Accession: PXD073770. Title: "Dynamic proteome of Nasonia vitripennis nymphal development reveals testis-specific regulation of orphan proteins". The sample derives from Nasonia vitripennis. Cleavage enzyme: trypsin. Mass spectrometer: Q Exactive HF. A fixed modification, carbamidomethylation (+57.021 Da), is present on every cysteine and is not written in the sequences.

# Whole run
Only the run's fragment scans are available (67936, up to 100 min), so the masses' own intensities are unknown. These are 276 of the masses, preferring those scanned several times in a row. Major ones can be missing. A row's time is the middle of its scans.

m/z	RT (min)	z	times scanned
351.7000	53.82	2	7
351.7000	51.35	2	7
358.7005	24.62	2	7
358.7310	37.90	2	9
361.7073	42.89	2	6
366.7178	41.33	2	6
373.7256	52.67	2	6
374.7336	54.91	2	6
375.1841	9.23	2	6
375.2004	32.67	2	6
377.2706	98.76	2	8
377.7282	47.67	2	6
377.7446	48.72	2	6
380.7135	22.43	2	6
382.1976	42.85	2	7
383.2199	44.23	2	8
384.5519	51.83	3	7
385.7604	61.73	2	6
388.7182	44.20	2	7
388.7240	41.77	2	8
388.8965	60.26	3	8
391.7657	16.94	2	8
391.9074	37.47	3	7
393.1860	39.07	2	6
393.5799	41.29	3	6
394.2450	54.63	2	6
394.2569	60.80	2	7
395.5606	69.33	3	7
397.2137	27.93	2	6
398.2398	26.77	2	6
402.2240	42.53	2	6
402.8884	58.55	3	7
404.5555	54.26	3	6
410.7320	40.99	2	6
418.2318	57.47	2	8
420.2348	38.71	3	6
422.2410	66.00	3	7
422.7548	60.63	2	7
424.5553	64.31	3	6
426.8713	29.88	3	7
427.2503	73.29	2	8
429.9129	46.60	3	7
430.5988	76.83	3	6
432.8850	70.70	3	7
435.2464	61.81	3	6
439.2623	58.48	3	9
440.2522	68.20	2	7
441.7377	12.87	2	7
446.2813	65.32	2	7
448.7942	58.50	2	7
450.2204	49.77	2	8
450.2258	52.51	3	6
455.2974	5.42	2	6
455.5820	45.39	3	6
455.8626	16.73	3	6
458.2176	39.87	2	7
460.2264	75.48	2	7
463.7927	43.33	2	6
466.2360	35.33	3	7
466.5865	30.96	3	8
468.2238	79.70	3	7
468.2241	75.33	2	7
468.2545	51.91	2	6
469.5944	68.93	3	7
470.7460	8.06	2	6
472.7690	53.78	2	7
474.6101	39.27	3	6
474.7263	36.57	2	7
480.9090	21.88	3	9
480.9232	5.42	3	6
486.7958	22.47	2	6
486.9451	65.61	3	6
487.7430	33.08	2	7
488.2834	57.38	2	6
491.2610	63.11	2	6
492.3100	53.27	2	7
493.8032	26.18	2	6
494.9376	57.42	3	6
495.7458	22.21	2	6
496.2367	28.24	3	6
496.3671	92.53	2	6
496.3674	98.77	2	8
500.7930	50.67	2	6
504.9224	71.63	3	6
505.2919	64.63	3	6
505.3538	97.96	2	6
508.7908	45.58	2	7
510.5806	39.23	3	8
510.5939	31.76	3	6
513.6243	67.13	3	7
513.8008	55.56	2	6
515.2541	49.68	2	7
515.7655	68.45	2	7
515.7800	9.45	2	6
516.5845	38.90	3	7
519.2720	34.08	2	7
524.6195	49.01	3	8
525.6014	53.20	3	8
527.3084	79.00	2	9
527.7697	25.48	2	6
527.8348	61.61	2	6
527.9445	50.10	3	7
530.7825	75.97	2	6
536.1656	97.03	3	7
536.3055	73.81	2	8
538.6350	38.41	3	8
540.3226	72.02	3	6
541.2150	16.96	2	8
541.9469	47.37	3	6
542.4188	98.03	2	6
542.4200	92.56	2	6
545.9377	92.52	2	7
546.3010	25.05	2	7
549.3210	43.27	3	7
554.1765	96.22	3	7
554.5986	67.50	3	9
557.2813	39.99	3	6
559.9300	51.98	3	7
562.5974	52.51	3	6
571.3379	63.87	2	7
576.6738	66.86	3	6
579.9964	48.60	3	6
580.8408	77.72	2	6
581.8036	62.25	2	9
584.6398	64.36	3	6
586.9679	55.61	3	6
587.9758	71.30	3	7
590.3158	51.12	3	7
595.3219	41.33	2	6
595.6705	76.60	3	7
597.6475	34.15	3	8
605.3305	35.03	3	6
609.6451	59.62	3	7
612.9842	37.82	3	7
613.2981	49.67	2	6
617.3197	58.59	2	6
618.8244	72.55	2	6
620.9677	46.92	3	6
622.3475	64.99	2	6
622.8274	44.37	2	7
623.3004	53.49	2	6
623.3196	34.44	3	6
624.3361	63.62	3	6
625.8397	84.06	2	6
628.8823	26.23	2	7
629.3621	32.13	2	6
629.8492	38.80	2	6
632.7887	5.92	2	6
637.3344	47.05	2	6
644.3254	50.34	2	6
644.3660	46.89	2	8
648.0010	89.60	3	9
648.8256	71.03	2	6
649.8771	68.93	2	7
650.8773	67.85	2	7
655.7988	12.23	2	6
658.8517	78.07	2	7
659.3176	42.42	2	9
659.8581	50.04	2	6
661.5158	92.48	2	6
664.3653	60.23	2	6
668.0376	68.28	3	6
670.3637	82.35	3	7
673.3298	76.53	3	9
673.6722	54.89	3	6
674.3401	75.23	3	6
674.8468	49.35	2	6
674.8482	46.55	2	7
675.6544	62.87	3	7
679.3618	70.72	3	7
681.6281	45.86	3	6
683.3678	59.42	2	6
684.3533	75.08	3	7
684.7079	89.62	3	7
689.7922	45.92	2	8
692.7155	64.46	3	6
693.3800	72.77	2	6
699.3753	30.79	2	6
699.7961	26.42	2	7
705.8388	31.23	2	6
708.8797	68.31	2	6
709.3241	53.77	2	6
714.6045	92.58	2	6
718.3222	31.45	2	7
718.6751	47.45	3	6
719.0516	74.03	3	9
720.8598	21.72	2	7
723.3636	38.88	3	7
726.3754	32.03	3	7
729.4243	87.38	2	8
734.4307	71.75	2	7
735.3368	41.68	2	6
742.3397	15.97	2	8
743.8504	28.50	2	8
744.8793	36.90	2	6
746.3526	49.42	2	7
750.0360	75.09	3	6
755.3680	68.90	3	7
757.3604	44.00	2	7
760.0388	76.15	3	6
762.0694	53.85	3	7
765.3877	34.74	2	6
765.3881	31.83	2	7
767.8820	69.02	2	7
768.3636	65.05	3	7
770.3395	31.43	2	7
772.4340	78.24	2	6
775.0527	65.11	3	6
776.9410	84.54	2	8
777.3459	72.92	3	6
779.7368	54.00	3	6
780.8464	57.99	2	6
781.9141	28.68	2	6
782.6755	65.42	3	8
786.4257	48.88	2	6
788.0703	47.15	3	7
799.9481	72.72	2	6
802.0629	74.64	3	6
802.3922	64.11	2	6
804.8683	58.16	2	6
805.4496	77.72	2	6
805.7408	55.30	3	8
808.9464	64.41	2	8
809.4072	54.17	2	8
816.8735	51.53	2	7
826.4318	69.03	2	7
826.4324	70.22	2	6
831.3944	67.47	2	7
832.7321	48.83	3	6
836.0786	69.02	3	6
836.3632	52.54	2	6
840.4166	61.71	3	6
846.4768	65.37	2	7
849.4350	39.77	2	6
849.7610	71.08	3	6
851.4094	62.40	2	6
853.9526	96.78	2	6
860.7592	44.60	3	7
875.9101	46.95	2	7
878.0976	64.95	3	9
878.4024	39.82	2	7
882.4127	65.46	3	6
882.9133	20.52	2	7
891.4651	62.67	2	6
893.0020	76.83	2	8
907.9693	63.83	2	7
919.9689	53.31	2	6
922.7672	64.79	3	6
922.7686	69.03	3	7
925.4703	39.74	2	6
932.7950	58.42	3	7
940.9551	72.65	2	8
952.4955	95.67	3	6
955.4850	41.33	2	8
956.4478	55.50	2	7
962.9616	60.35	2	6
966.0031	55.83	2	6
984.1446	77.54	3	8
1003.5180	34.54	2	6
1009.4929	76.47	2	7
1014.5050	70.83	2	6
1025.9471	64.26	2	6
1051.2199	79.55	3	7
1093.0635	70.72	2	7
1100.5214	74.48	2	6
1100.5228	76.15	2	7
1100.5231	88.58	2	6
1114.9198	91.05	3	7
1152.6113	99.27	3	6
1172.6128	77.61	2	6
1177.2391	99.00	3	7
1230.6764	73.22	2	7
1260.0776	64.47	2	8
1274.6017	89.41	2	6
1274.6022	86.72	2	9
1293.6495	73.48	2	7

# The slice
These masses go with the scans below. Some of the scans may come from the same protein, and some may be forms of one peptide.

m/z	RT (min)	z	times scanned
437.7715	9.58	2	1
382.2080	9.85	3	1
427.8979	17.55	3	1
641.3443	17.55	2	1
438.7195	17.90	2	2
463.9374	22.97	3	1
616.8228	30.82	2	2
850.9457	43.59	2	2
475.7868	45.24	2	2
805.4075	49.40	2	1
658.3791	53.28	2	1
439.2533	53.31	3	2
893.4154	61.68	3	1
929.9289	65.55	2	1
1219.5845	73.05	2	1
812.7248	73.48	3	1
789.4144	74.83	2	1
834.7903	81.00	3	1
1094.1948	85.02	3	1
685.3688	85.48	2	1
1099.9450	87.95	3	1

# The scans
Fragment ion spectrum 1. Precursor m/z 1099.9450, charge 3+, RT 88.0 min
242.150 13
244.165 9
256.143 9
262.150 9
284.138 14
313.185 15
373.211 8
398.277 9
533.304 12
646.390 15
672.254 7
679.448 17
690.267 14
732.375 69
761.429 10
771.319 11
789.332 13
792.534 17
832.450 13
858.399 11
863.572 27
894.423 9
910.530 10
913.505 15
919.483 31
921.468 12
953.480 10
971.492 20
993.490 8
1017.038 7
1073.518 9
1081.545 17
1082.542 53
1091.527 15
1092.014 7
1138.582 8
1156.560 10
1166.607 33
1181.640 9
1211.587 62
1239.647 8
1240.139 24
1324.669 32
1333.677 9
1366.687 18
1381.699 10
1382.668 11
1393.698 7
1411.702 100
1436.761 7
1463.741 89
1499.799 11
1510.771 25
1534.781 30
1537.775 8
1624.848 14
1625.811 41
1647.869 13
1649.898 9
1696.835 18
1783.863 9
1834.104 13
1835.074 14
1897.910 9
Candidate: AGLALSTDELPIKIN(+0.98)LIAPPLYVMTTSTPEK (possible); or AGLALSTDELPIKINLIAPPLYVMTTSTPEK selected as M+1 (possible)
Source protein: Eukaryotic translation initiation factor 2 subunit 1 (100119627, A0A7M7G423)
Interpreted peaks, assuming the first:
  242.150 b3
  313.185 b4
  373.211 y3
  732.375 y13++
  894.423 y8
  953.480 b10-H2O
  971.492 b10
  993.490 y9
  1156.560 y10
  1181.640 b12
  1366.687 y12
  1436.761 y26++
  1463.741 y13
  1534.781 y14
  1647.869 y15
  1835.074 b18

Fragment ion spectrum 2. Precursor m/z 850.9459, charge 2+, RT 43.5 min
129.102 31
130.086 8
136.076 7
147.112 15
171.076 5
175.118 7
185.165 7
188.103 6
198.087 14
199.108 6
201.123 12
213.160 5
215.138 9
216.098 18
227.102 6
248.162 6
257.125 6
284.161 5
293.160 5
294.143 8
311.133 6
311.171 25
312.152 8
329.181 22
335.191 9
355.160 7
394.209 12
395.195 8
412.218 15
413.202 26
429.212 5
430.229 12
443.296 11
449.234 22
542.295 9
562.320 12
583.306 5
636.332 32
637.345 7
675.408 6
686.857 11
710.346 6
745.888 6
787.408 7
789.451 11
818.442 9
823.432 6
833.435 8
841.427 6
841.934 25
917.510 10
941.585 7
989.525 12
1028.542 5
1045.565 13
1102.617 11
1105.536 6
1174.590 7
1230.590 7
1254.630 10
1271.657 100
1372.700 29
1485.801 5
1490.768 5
Candidate: QSITPEQQNLINSTK (confident)
Source protein: HMG box domain-containing protein (100114857, A0A7M7G3S8)
Interpreted peaks:
  129.102 y1-H2O
  130.086 y1-NH3
  147.112 y1
  188.103 a2
  198.087 b2-H2O
  199.108 internal TP
  201.123 internal SI
  215.138 internal IT
  216.098 b2
  227.102 internal PE
  248.162 y2
  257.125 internal QQ
  311.171 b3-H2O
  312.152 b3-NH3
  329.181 b3
  335.191 y3
  355.160 internal PEQ
  412.218 b4-H2O
  413.202 b4-NH3
  430.229 b4
  449.234 y4
  562.320 y5
  636.332 y11++
  675.408 y6
  686.857 y12++
  710.346 internal PEQQNL
  789.451 y7
  841.934 p-H2O++
  917.510 y8
  1028.542 y9-NH3
  1045.565 y9
  1174.590 y10
  1254.630 y11-NH3
  1271.657 y11
  1372.700 y12
  1485.801 y13

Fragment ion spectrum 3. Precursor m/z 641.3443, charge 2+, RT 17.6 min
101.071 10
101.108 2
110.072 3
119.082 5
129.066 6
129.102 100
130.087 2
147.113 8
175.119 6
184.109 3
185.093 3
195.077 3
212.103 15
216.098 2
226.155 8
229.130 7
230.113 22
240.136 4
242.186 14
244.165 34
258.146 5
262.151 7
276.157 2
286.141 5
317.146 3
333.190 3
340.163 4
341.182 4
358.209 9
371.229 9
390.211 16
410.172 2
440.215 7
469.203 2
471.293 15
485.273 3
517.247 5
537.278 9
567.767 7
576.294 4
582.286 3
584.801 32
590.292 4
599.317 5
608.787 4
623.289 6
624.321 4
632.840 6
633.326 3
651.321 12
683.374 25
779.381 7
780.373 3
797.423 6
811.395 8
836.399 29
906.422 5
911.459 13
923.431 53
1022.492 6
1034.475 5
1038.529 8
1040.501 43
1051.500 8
Candidate: IKENNPDLNPK (confident)
Source protein: HMG box domain-containing protein (100114857, A0A7M7G3S8)
Interpreted peaks:
  101.108 immonium K
  129.102 y1-H2O
  130.087 y1-NH3
  147.113 y1
  184.109 internal NP-CO
  212.103 internal NP
  226.155 y2-H2O
  240.136 internal KE-H2O
  242.186 b2
  244.165 y2
  258.146 internal KE
  341.182 y3-NH3
  358.209 y3
  371.229 b3
  390.211 y7-H2O++
  440.215 internal NPDL
  471.293 y4
  485.273 b4
  576.294 y10-NH3++
  582.286 b5-NH3
  584.801 y10++
  599.317 b5
  683.374 y6
  797.423 y7
  811.395 b7
  911.459 y8
  1022.492 y9-H2O
  1038.529 b9
  1040.501 y9
Another precursor seems to contribute: GATQSGQNFGASR [z=2] - b2 129.066, y1 175.119, b3 230.113, y2 262.151, y3 333.190, y5 537.278, y6 651.321, y7 779.381, y8 836.399, y9 923.431

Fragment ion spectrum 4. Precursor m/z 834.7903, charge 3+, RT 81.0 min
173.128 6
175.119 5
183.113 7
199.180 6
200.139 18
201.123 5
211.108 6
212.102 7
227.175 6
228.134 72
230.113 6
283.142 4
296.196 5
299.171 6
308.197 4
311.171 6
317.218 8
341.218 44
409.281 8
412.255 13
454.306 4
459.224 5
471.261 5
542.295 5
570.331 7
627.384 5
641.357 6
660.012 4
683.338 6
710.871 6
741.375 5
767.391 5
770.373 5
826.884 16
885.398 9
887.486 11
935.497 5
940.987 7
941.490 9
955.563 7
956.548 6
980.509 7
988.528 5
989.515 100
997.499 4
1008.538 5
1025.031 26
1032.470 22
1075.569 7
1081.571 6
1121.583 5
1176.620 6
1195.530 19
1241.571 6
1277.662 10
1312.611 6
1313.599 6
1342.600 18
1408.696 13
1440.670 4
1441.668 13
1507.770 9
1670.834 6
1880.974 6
Candidate: INLIAPPLYVMTTSTPEKTDGLK (confident)
Source protein: Eukaryotic translation initiation factor 2 subunit 1 (100119627, A0A7M7G423)
Interpreted peaks:
  199.180 internal LI-CO
  200.139 a2
  211.108 b2-NH3
  227.175 internal LI
  228.134 b2
  308.197 internal PPL
  317.218 y3
  341.218 b3
  412.255 internal NLIA
  454.306 b4
  471.261 internal PPLY
  570.331 internal PPLYV
  887.486 y8
  940.987 y17++
  941.490 y17++ 13C
  980.509 y18-H2O++
  988.528 y9
  989.515 y18++
  1025.031 y19++
  1075.569 y10
  1081.571 y20++
  1176.620 y11
  1277.662 y12
  1408.696 y13
  1507.770 y14
  1670.834 y15
  1880.974 y17

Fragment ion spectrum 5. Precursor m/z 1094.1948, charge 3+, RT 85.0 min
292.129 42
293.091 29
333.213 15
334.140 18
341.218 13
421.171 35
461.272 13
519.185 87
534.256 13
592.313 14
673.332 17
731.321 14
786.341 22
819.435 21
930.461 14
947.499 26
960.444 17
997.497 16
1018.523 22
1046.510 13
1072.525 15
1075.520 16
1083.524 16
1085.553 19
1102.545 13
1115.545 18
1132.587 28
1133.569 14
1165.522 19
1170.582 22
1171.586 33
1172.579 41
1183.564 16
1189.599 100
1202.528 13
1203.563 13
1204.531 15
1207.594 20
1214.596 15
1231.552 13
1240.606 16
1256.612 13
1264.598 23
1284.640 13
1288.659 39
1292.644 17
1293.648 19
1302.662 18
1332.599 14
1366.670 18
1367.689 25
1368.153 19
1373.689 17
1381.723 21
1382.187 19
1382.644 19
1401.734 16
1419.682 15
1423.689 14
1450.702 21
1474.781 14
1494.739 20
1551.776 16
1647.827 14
Candidate: YQELYASFLGDPTDKTPAVHLFGPLPENC selected as M+1 (probable)
Source protein: EF-hand domain-containing protein (100122569, A0A7M7QUS1)
Interpreted peaks:
  292.129 b2
  293.091 y2
  421.171 b3
  519.185 y4
  534.256 b4
  786.341 y7
  1046.510 y9
  1115.545 b9
  1172.579 b10
  1183.564 y10
  1256.612 y23++
  1264.598 y11-H2O
  1373.689 y25++
  1450.702 y13
  1494.739 y27++
  1551.776 y14

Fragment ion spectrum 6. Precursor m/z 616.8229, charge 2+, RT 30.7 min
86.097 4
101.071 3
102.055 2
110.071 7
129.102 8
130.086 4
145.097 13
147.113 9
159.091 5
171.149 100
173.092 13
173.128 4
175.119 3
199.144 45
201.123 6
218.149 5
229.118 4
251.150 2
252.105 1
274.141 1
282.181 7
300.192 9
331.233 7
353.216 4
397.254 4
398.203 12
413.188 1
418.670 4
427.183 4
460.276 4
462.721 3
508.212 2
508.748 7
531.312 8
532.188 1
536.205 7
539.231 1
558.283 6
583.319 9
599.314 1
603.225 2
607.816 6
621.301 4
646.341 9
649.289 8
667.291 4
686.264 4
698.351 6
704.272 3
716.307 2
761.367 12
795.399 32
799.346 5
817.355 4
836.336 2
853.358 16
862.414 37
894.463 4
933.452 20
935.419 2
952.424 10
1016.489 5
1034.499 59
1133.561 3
Candidate: VVTATDDAELAK (confident)
Source protein: Eukaryotic translation initiation factor 2 subunit 1 (100119627, A0A7M7G423)
Interpreted peaks:
  86.097 immonium L/I
  102.055 immonium E
  129.102 y1-H2O
  130.086 y1-NH3
  145.097 internal TA-CO
  147.113 y1
  171.149 a2
  173.092 internal TA
  199.144 b2
  201.123 y2-NH3
  218.149 y2
  274.141 internal TAT
  282.181 b3-H2O
  300.192 b3
  331.233 y3
  353.216 b4-H2O
  460.276 y4
  508.748 y10-H2O++
  531.312 y5
  558.283 y11-H2O++
  607.816 p-H2O++
  646.341 y6
  761.367 y7
  862.414 y8
  933.452 y9
  1016.489 y10-H2O
  1034.499 y10
  1133.561 y11
Another precursor seems to contribute: WTHNGQEVVPDGEHLK [z=3] - y3 397.254, y5 583.319, y6 698.351, y7 795.399, b7 853.358, y8 894.463, b8 952.424

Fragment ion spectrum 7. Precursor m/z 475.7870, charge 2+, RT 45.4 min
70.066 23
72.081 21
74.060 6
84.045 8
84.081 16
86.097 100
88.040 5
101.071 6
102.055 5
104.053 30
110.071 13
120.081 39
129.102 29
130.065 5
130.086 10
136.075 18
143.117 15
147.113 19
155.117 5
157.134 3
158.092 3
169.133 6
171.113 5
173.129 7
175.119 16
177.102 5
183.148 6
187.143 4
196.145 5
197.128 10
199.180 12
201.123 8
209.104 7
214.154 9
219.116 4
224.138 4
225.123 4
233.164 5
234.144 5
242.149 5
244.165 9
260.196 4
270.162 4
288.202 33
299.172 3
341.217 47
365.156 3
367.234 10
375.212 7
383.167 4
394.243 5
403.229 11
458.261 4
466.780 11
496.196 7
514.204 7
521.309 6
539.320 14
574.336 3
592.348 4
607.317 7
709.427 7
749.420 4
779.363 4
Candidate: QLGIPTPPK (confident)
Source protein: HMG box domain-containing protein (100114857, A0A7M7G3S8)
Interpreted peaks:
  70.066 immonium P
  74.060 immonium T
  84.045 immonium Q-NH3
  84.081 immonium K-NH3
  86.097 immonium L/I
  101.071 a1
  129.102 y1-H2O
  130.086 y1-NH3
  143.117 internal LG-CO
  147.113 y1
  171.113 internal LG
  214.154 a2
  224.138 b2-H2O
  225.123 b2-NH3
  242.149 b2
  244.165 y2
  270.162 y5++
  299.172 b3
  341.217 y3
  394.243 b4-H2O
  466.780 p-H2O++
  521.309 y5-H2O
  539.320 y5
  592.348 b6-H2O
  709.427 y7
Another precursor seems to contribute: AHSSMMGDGFDIR [z=3] - y1 175.119, b2 209.104, y2 288.202, b4 383.167, y3 403.229, b5 514.204, y5 607.317, y7 779.363

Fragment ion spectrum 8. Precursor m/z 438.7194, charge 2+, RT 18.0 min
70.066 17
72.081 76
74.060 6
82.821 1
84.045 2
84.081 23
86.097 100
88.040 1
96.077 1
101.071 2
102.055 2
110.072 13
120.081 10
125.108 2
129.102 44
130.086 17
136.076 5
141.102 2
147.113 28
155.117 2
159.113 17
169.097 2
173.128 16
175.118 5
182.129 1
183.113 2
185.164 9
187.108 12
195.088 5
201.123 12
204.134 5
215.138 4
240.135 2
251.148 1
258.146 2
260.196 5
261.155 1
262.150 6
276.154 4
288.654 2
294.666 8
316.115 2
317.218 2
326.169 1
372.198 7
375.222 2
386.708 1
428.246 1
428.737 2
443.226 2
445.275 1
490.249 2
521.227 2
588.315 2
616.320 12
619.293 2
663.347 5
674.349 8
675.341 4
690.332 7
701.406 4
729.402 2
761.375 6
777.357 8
Candidate: VSAEDVEK (confident)
Source protein: Eukaryotic translation initiation factor 2 subunit 1 (100119627, A0A7M7G423)
Interpreted peaks:
  72.081 immonium V
  84.045 immonium E-H2O
  84.081 immonium K-NH3
  88.040 immonium D
  102.055 immonium E
  129.102 y1-H2O
  130.086 y1-NH3
  147.113 y1
  159.113 a2
  169.097 b2-H2O
  187.108 b2
  240.135 b3-H2O
  258.146 b3
  276.154 y2
  316.115 internal AED
  375.222 y3
  490.249 y4
  619.293 y5
  690.332 y6
  777.357 y7

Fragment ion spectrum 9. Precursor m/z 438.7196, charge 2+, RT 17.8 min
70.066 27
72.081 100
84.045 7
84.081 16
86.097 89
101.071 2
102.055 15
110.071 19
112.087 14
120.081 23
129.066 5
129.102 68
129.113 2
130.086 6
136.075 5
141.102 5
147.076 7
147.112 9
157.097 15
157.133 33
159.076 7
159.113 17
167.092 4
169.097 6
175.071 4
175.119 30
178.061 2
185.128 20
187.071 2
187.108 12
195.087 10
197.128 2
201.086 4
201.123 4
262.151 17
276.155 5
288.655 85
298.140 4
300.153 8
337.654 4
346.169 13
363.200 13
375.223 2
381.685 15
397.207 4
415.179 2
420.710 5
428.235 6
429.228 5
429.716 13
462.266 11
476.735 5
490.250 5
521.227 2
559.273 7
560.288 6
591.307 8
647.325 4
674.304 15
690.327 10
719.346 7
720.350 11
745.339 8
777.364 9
The same precursor as scan 8 and at about the same time. The peaks in common include scan 8's b2, y1, y2, y3, y4, y6 and y7.
Candidate: VSAEDVEK (confident)
Source protein: Eukaryotic translation initiation factor 2 subunit 1 (100119627, A0A7M7G423)
Interpreted peaks:
  72.081 immonium V
  84.045 immonium E-H2O
  84.081 immonium K-NH3
  102.055 immonium E
  129.102 y1-H2O
  130.086 y1-NH3
  147.112 y1
  159.113 a2
  169.097 b2-H2O
  187.108 b2
  276.155 y2
  375.223 y3
  415.179 internal AEDV
  429.716 p-H2O++
  490.250 y4
  690.327 y6
  777.364 y7

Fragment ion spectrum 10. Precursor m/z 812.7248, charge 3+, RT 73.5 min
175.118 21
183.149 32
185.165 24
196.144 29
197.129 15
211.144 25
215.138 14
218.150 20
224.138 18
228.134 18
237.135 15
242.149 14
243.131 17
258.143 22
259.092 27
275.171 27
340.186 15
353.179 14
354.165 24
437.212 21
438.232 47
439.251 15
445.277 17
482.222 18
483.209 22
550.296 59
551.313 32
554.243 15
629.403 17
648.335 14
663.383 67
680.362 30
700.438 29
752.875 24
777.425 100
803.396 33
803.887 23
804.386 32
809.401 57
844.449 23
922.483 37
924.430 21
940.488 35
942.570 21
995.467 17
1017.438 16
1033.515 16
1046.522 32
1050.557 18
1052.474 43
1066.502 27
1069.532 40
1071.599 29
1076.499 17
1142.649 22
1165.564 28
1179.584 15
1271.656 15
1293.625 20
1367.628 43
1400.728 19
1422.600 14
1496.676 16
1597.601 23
Candidate: HVAELLNYESDDQLEELYQK (confident)
Source protein: Eukaryotic translation initiation factor 2 subunit 1 (100119627, A0A7M7G423)
Interpreted peaks:
  215.138 internal EL-CO
  228.134 internal LN
  237.135 b2
  242.149 internal QL
  243.131 internal EL
  258.143 y2-NH3
  259.092 internal EE
  275.171 y2
  437.212 b4
  438.232 y3
  550.296 b5
  551.313 y4
  663.383 b6
  680.362 y5
  777.425 b7
  809.401 y6
  922.483 y7
  940.488 b8
  1033.515 y8-NH3
  1050.557 y8
  1069.532 b9
  1165.564 y9
  1367.628 y11
  1496.676 y12

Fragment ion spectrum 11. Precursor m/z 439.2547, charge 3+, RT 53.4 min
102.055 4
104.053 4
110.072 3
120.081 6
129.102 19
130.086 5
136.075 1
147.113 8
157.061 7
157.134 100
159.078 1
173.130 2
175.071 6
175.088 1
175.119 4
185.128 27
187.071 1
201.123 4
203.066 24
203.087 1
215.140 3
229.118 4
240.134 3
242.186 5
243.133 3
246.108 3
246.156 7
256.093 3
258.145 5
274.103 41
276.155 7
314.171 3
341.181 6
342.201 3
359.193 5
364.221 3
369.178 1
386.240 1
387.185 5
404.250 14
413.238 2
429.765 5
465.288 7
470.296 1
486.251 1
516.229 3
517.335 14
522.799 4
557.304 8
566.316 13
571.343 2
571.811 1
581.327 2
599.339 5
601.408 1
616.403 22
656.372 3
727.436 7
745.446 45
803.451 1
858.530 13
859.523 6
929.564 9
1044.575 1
Candidate: ALSDAIEVIKEK (confident)
Source protein: Eukaryotic translation initiation factor 2 subunit 1 (100119627, A0A7M7G423)
Interpreted peaks:
  102.055 immonium E
  129.102 y1-H2O
  130.086 y1-NH3
  147.113 y1
  157.134 a2
  159.078 internal DA-CO
  173.130 internal LS-CO
  175.071 internal SD-CO
  185.128 b2
  187.071 internal DA
  201.123 internal LS
  203.066 internal SD
  215.140 internal IE-CO
  229.118 internal EV
  242.186 internal IK
  243.133 internal IE
  256.093 internal SDA-H2O
  258.145 y2-H2O
  274.103 internal SDA
  276.155 y2
  314.171 internal AIE
  342.201 internal IEV
  359.193 a4
  364.221 y6-H2O++
  369.178 b4-H2O
  386.240 y3-H2O
  387.185 b4
  404.250 y3
  413.238 internal AIEV
  429.765 y7++
  465.288 y8++
  470.296 internal EVIK
  517.335 y4
  522.799 y9++
  566.316 y10++
  616.403 y5
  727.436 y6-H2O
  745.446 y6
  858.530 y7
  929.564 y8

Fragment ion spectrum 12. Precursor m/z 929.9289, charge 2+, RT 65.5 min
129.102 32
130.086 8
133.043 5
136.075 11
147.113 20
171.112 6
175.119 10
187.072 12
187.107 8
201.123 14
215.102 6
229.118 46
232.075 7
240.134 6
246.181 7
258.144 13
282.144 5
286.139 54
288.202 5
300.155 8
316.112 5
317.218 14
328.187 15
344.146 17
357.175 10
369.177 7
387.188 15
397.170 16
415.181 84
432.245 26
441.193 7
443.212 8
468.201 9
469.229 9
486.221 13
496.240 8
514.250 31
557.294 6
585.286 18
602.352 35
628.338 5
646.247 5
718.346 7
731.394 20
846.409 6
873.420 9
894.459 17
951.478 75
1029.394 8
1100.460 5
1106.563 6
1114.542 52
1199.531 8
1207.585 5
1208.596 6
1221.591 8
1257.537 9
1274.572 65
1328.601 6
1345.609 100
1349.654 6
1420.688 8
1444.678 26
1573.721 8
Candidate: ADVEVACYGYEGIDAVK (confident)
Source protein: Eukaryotic translation initiation factor 2 subunit 1 (100119627, A0A7M7G423)
Interpreted peaks:
  129.102 y1-H2O
  130.086 y1-NH3
  133.043 immonium C(cam)
  136.075 immonium Y
  147.113 y1
  171.112 internal VA
  187.072 b2
  187.107 internal DV-CO
  201.123 internal VE-CO
  215.102 internal DV
  229.118 internal VE
  232.075 internal AC
  246.181 y2
  258.144 a3
  282.144 internal EVA-H2O
  286.139 b3
  300.155 internal EVA
  317.218 y3
  328.187 internal VEV
  344.146 internal DVE
  357.175 internal GIDA
  387.188 a4
  397.170 b4-H2O
  415.181 b4
  432.245 y4
  443.212 internal DVEV
  496.240 b5-H2O
  514.250 b5
  557.294 a6
  585.286 b6
  602.352 y6
  731.394 y7
  894.459 y8
  951.478 y9
  1114.542 y10
  1257.537 y11-NH3
  1274.572 y11
  1345.609 y12
  1444.678 y13
  1573.721 y14

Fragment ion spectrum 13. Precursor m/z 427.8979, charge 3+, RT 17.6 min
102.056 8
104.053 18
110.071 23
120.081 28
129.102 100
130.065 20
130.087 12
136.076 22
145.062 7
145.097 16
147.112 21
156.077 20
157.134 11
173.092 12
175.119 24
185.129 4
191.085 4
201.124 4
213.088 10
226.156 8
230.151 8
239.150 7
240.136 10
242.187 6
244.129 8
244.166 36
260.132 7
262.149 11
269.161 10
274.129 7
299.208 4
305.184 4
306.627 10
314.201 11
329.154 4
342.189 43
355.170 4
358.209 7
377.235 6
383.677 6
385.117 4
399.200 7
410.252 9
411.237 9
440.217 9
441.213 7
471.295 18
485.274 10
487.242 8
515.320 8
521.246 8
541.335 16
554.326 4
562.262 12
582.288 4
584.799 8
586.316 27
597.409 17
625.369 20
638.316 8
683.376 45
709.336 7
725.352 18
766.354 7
Same neutral mass as scan 3, at another charge and at about the same time. Recurring here: that scan's b2, b4, y1, y2, y3, y4, y6 and y10++.
Candidate: IKENNPDLNPK (confident)
Source protein: HMG box domain-containing protein (100114857, A0A7M7G3S8)
Interpreted peaks:
  102.056 immonium E
  129.102 y1-H2O
  130.087 y1-NH3
  147.112 y1
  226.156 y2-H2O
  242.187 b2
  244.166 y2
  342.189 y6++
  358.209 y3
  440.217 internal NPDL
  471.295 y4
  485.274 b4
  582.288 b5-NH3
  584.799 y10++
  586.316 y5
  683.376 y6

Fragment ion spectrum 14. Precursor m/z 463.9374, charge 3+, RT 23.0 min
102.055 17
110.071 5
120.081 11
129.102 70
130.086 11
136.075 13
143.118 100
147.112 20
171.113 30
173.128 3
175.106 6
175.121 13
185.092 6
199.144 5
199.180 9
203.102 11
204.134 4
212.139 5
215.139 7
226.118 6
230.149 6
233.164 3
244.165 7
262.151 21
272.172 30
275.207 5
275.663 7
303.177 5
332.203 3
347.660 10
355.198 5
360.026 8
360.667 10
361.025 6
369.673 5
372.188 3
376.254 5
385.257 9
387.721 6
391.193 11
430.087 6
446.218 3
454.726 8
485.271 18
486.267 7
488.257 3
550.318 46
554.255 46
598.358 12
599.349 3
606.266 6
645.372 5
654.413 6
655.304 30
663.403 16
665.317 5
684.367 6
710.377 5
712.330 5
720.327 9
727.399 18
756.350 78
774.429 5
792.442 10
Candidate: NKELLEISSTKK (confident)
Source protein: HMG box domain-containing protein (100114857, A0A7M7G3S8)
Interpreted peaks:
  102.055 immonium E
  129.102 y1-H2O
  130.086 y1-NH3
  147.112 y1
  226.118 b2-NH3
  275.207 y2
  275.663 y5++
  332.203 y6++
  355.198 b6-H2O++
  372.188 b3
  376.254 y3
  387.721 y7-H2O++
  485.271 b4
  550.318 y5
  598.358 b5
  663.403 y6
  710.377 b6-NH3
  727.399 b6
  774.429 y7-H2O
  792.442 y7
Another precursor seems to contribute: GITTYESR [z=2] - b2 171.113, y2 262.151, y3 391.193, y4 554.255, y5 655.304, b6 665.317, y6 756.350

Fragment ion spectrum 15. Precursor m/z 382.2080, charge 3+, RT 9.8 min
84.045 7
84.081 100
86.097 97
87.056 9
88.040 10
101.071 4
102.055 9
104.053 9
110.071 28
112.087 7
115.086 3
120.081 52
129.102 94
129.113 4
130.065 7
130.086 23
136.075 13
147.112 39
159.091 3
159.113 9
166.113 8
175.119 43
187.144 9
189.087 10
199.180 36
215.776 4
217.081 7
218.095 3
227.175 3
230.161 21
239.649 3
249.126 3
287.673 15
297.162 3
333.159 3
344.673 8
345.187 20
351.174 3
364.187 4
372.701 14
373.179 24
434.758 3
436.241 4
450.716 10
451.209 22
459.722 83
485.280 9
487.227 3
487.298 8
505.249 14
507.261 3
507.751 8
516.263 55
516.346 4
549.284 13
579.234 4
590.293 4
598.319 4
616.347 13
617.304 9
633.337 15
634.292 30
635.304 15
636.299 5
Candidate: LLNDDDKRR (confident)
Source protein: EF-hand domain-containing protein (100122569, A0A7M7QUS1)
Interpreted peaks:
  84.081 immonium K-NH3
  86.097 immonium L/I
  87.056 immonium N
  88.040 immonium D
  112.087 immonium R-NH3
  129.113 immonium R
  166.113 y2++
  175.119 y1
  199.180 a2
  227.175 b2
  230.161 y3++
  287.673 y4++
  345.187 y5++
  450.716 y7-H2O++
  451.209 y7-NH3++
  459.722 y7++
  507.261 y8-H2O++
  507.751 y8-NH3++
  516.263 y8++

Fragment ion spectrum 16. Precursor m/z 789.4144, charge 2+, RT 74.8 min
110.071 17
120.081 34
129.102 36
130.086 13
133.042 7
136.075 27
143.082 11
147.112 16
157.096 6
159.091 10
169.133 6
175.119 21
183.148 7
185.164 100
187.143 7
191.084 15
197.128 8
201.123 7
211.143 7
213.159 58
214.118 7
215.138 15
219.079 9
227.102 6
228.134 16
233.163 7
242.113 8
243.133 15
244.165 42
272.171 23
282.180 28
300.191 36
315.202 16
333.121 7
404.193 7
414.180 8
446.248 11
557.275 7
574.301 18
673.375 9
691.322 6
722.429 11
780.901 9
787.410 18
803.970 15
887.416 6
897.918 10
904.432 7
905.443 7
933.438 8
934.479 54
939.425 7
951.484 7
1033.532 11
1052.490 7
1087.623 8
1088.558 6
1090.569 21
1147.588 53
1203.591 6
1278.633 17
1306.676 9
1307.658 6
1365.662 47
Candidate: IVSMGGVFNVQMAPK (confident)
Source protein: Eukaryotic translation initiation factor 2 subunit 1 (100119627, A0A7M7G423)
Interpreted peaks:
  120.081 immonium F
  129.102 y1-H2O
  130.086 y1-NH3
  147.112 y1
  157.096 internal GV
  185.164 a2
  191.084 internal SM-CO
  213.159 b2
  214.118 internal NV
  219.079 internal SM
  228.134 internal VQ
  244.165 y2
  282.180 b3-H2O
  300.191 b3
  315.202 y3
  333.121 internal SMGG
  557.275 y5-NH3
  574.301 y5
  673.375 y6
  780.901 p-NH3++
  787.410 y7
  934.479 y8
  1090.569 y10
  1147.588 y11
  1278.633 y12
  1365.662 y13

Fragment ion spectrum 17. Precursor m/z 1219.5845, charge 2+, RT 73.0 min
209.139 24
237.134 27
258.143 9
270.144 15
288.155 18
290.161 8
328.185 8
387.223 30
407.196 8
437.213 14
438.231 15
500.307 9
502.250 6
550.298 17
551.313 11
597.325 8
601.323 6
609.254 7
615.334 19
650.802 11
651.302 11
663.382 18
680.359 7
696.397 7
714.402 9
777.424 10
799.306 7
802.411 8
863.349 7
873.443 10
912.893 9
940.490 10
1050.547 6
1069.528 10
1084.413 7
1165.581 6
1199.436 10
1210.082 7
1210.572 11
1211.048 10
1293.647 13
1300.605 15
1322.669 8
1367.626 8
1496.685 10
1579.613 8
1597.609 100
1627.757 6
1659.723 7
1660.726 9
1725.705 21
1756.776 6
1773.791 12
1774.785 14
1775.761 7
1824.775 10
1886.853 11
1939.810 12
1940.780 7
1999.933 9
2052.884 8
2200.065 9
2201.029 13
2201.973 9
Candidate: HVAELLNYESDDQLEELYQK selected as M+2 (confident)
Source protein: Eukaryotic translation initiation factor 2 subunit 1 (100119627, A0A7M7G423)
Interpreted peaks:
  209.139 a2
  237.134 b2
  258.143 y2-NH3
  290.161 b3-H2O
  437.213 b4
  438.231 y3
  550.298 b5
  551.313 y4
  663.382 b6
  680.359 y5
  777.424 b7
  940.490 b8
  1050.547 y8
  1069.528 b9
  1165.581 y9
  1210.082 p-NH3++
  1367.626 y11
  1496.685 y12
  1627.757 b14
  1659.723 y13
  1660.726 y13 13C
  1756.776 b15
  1773.791 y14
  1774.785 y14 13C
  1886.853 y15
  1999.933 y16
  2200.065 y18

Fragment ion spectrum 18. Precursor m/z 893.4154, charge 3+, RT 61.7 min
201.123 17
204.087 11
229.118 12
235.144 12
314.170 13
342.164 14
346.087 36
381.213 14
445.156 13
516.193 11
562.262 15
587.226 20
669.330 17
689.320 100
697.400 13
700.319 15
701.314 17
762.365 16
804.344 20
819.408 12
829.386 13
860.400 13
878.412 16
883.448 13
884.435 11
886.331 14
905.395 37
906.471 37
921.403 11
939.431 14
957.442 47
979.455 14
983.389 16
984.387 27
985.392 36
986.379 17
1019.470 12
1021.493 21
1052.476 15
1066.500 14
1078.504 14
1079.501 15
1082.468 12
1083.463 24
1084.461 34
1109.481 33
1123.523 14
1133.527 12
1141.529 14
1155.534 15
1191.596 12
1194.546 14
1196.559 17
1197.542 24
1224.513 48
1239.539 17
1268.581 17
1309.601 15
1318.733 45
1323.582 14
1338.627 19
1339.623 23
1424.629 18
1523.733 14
Candidate: VGETFHASQPSITVDGFTDPSNSER (probable)
Source protein: Mothers against decapentaplegic homolog (A0A7M7ISN1)
Interpreted peaks:
  562.262 b11-H2O++
  669.330 b13-H2O++
  689.320 y6
  804.344 y7
  829.386 b8
  878.412 b17-H2O++
  905.395 y8
  939.431 b9-H2O
  957.442 b9
  1078.504 b21-H2O++
  1109.481 y10
  1123.523 b11-H2O
  1141.529 b11
  1224.513 y11
  1323.582 y12
  1338.627 b13-NH3
  1339.623 p++
  1424.629 y13

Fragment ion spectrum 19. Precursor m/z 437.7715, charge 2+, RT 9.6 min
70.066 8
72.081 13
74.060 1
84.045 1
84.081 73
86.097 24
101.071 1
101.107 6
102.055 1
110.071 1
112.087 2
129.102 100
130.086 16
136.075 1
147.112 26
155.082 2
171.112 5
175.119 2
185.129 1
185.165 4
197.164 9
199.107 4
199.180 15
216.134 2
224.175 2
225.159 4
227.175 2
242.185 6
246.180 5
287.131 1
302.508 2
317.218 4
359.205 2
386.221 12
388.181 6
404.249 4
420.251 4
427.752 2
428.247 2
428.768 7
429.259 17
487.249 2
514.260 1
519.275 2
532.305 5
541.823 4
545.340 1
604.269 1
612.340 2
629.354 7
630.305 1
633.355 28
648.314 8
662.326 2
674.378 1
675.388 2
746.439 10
Candidate: KLTSQAVK (confident)
Source protein: Eukaryotic translation initiation factor 2 subunit 1 (100119627, A0A7M7G423)
Interpreted peaks:
  72.081 immonium V
  74.060 immonium T
  84.045 immonium Q-NH3
  84.081 immonium K-NH3
  86.097 immonium L/I
  101.071 immonium Q
  101.107 a1
  129.102 y1-H2O
  130.086 y1-NH3
  147.112 y1
  224.175 b2-H2O
  225.159 b2-NH3
  242.185 b2
  246.180 y2
  317.218 y3
  388.181 internal TSQA
  428.247 y4-NH3
  428.768 p-H2O++
  429.259 p-NH3++
  532.305 y5
  629.354 b6
  633.355 y6
  746.439 y7

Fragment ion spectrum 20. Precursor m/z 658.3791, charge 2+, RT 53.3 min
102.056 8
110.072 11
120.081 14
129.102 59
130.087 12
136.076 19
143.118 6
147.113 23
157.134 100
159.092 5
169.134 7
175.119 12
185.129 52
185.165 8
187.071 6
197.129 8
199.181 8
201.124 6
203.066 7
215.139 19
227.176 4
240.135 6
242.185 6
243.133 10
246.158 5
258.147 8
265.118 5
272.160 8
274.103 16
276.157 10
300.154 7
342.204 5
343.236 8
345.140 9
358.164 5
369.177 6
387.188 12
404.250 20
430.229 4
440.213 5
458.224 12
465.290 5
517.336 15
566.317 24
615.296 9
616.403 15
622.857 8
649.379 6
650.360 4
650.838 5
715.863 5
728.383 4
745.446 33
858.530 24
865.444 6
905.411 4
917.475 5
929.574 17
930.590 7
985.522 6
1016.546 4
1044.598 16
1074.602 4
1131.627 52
The same neutral mass as scan 11, at another charge and at about the same time. Shared peaks include scan 11's y3, y4, y5, y6, y7, y8, y8++ and y10++.
Candidate: ALSDAIEVIKEK (confident)
Source protein: Eukaryotic translation initiation factor 2 subunit 1 (100119627, A0A7M7G423)
Interpreted peaks:
  102.056 immonium E
  129.102 y1-H2O
  130.087 y1-NH3
  147.113 y1
  157.134 a2
  185.129 b2
  187.071 internal DA
  201.124 internal LS
  203.066 internal SD
  215.139 internal IE-CO
  242.185 internal IK
  243.133 internal IE
  258.147 y2-H2O
  272.160 b3
  274.103 internal SDA
  276.157 y2
  300.154 internal DAI
  342.204 internal IEV
  369.177 b4-H2O
  387.188 b4
  404.250 y3
  430.229 a5
  440.213 b5-H2O
  458.224 b5
  465.290 y8++
  517.336 y4
  566.317 y10++
  616.403 y5
  622.857 y11++
  745.446 y6
  858.530 y7
  929.574 y8
  1044.598 y9
  1131.627 y10

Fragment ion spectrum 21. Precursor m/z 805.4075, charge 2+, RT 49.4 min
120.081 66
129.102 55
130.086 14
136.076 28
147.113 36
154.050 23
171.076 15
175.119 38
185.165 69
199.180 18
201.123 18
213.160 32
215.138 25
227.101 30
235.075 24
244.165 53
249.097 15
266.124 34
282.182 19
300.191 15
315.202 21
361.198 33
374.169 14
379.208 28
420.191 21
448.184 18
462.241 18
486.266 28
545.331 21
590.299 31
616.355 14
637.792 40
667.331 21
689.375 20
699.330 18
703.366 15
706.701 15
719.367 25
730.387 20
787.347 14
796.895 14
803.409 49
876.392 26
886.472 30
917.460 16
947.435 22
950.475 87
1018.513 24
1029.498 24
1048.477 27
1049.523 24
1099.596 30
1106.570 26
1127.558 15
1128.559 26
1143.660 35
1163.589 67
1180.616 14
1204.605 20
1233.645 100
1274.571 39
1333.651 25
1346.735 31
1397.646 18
Compared with scan 16, the neutral mass is about 31.99 Da heavier. Shared peaks include scan 16's b2, b3, y1, y2 and y3. Shifted by that mass: scan 16's y13 to 1397.646.
Candidate: IVSM(+15.99)GGVFNVQM(+15.99)APK (confident)
Source protein: Eukaryotic translation initiation factor 2 subunit 1 (100119627, A0A7M7G423)
Interpreted peaks:
  120.081 immonium F
  129.102 y1-H2O
  130.086 y1-NH3
  147.113 y1
  185.165 a2
  213.160 b2
  244.165 y2
  282.182 b3-H2O
  300.191 b3
  315.202 y3
  462.241 y4
  590.299 y5
  667.331 y13-CH4SO++
  699.330 y13++
  796.895 p-NH3++
  803.409 y7
  886.472 y8-CH4SO
  950.475 y8
  1099.596 y11-CH4SO
  1106.570 y10
  1163.589 y11
  1333.651 y13-CH4SO
  1397.646 y13
Another precursor seems to contribute: STFPETASNNEWAR [z=2] - y1 175.119, y7 876.392, y8 947.435, y9 1048.477, y11 1274.571

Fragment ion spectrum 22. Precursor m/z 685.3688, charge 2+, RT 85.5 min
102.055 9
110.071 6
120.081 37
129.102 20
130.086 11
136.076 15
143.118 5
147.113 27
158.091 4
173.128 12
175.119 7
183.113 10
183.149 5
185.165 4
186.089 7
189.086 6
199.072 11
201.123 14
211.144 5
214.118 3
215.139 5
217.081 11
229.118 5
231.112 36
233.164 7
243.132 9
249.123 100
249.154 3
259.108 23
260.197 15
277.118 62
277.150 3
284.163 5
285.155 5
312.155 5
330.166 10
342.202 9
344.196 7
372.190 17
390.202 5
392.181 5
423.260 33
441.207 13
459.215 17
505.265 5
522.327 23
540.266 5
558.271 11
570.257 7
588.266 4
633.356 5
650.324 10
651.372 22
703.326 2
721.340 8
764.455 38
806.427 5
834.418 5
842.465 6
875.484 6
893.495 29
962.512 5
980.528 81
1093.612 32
Candidate: EFLSELEVYLK (confident)
Source protein: HMG box domain-containing protein (100114857, A0A7M7G3S8)
Interpreted peaks:
  102.055 a1
  120.081 immonium F
  129.102 y1-H2O
  130.086 y1-NH3
  136.076 immonium Y
  147.113 y1
  173.128 internal LS-CO
  183.113 internal LS-H2O
  189.086 internal SE-CO
  199.072 internal SE-H2O
  201.123 internal LS
  215.139 internal EL-CO
  217.081 internal SE
  229.118 internal EV
  243.132 internal EL
  249.123 a2
  259.108 b2-H2O
  260.197 y2
  277.118 b2
  312.155 internal LSE-H2O
  330.166 internal LSE
  342.202 internal LEV
  372.190 b3-H2O
  390.202 b3
  392.181 internal EVY
  423.260 y3
  505.265 internal LEVY
  522.327 y4
  588.266 b5-H2O
  633.356 y5-H2O
  651.372 y5
  764.455 y6
  875.484 y7-H2O
  893.495 y7
  962.512 y8-H2O
  980.528 y8
  1093.612 y9

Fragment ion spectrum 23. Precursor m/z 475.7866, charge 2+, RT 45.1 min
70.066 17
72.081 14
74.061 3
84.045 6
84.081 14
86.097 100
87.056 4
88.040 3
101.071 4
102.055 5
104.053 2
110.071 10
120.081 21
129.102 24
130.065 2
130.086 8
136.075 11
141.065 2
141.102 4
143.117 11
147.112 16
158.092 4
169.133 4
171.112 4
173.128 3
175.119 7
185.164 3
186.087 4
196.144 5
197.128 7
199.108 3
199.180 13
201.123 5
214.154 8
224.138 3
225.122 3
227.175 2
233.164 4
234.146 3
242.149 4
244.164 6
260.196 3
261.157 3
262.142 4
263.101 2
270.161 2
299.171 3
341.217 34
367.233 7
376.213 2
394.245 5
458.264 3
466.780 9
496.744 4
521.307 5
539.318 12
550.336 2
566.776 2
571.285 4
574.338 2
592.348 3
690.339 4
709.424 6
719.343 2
Same precursor as scan 7 and at about the same time. The peaks in common include scan 7's b2, b3, y1, y2, y3, y5, y5++ and y7.
Candidate: QLGIPTPPK (confident)
Source protein: HMG box domain-containing protein (100114857, A0A7M7G3S8)
Interpreted peaks:
  70.066 immonium P
  74.061 immonium T
  84.045 immonium Q-NH3
  84.081 immonium K-NH3
  86.097 immonium L/I
  101.071 a1
  129.102 y1-H2O
  130.086 y1-NH3
  143.117 internal LG-CO
  147.112 y1
  171.112 internal LG
  199.108 internal PT
  214.154 a2
  224.138 b2-H2O
  225.122 b2-NH3
  242.149 b2
  244.164 y2
  261.157 y5-H2O++
  270.161 y5++
  299.171 b3
  341.217 y3
  394.245 b4-H2O
  466.780 p-H2O++
  521.307 y5-H2O
  539.318 y5
  592.348 b6-H2O
  709.424 y7

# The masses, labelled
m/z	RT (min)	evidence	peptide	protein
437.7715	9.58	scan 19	KLTSQAVK	Eukaryotic translation initiation factor 2 subunit 1 (A0A7M7G423)
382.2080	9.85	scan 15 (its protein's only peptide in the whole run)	LLNDDDKRR	EF-hand domain-containing protein (A0A7M7QUS1) (rests on one peptide)
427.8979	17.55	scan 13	IKENNPDLNPK	HMG box domain-containing protein (A0A7M7G3S8)
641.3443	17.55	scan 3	IKENNPDLNPK	HMG box domain-containing protein (A0A7M7G3S8)
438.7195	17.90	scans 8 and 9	VSAEDVEK	Eukaryotic translation initiation factor 2 subunit 1 (A0A7M7G423)
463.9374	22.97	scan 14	NKELLEISSTKK	HMG box domain-containing protein (A0A7M7G3S8)
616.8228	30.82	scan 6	VVTATDDAELAK	Eukaryotic translation initiation factor 2 subunit 1 (A0A7M7G423)
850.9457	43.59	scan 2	QSITPEQQNLINSTK	HMG box domain-containing protein (A0A7M7G3S8)
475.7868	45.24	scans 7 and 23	QLGIPTPPK	HMG box domain-containing protein (A0A7M7G3S8)
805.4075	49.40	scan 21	IVSM(+15.99)GGVFNVQM(+15.99)APK	Eukaryotic translation initiation factor 2 subunit 1 (A0A7M7G423)
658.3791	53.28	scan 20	ALSDAIEVIKEK	Eukaryotic translation initiation factor 2 subunit 1 (A0A7M7G423)
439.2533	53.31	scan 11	ALSDAIEVIKEK	Eukaryotic translation initiation factor 2 subunit 1 (A0A7M7G423)
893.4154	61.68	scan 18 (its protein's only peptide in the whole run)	VGETFHASQPSITVDGFTDPSNSER	Mothers against decapentaplegic homolog (A0A7M7ISN1) (rests on one peptide)
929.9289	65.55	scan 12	ADVEVACYGYEGIDAVK	Eukaryotic translation initiation factor 2 subunit 1 (A0A7M7G423)
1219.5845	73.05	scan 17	HVAELLNYESDDQLEELYQK selected as M+2	Eukaryotic translation initiation factor 2 subunit 1 (A0A7M7G423)
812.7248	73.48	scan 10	HVAELLNYESDDQLEELYQK	Eukaryotic translation initiation factor 2 subunit 1 (A0A7M7G423)
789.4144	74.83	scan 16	IVSMGGVFNVQMAPK	Eukaryotic translation initiation factor 2 subunit 1 (A0A7M7G423)
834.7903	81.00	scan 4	INLIAPPLYVMTTSTPEKTDGLK	Eukaryotic translation initiation factor 2 subunit 1 (A0A7M7G423)
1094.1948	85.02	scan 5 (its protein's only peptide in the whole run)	YQELYASFLGDPTDKTPAVHLFGPLPENC selected as M+1	EF-hand domain-containing protein (A0A7M7QUS1) (rests on one peptide)
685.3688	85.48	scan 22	EFLSELEVYLK	HMG box domain-containing protein (A0A7M7G3S8)
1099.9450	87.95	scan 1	AGLALSTDELPIKIN(+0.98)LIAPPLYVMTTSTPEK (uncertain)	Eukaryotic translation initiation factor 2 subunit 1 (A0A7M7G423)

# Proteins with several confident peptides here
- Scans 1, 4, 6, 8, 9, 10, 11, 12, 16, 17, 19, 20 and 21: 9 peptides of Eukaryotic translation initiation factor 2 subunit 1 (100119627, A0A7M7G423). These scans cover residues 89-96, 113-132, 182-189, 192-208 and 213-287 of its 334 residues.
- Scans 2, 3, 7, 13, 14, 22 and 23: 5 peptides of HMG box domain-containing protein (100114857, A0A7M7G3S8). These scans cover residues 39-47, 64-74, 98-108, 115-129 and 230-241 of its 248 residues.
- Scans 5 and 15: 2 peptides of EF-hand domain-containing protein (100122569, A0A7M7QUS1). These scans cover residues 149-157 and 165-193 of its 193 residues.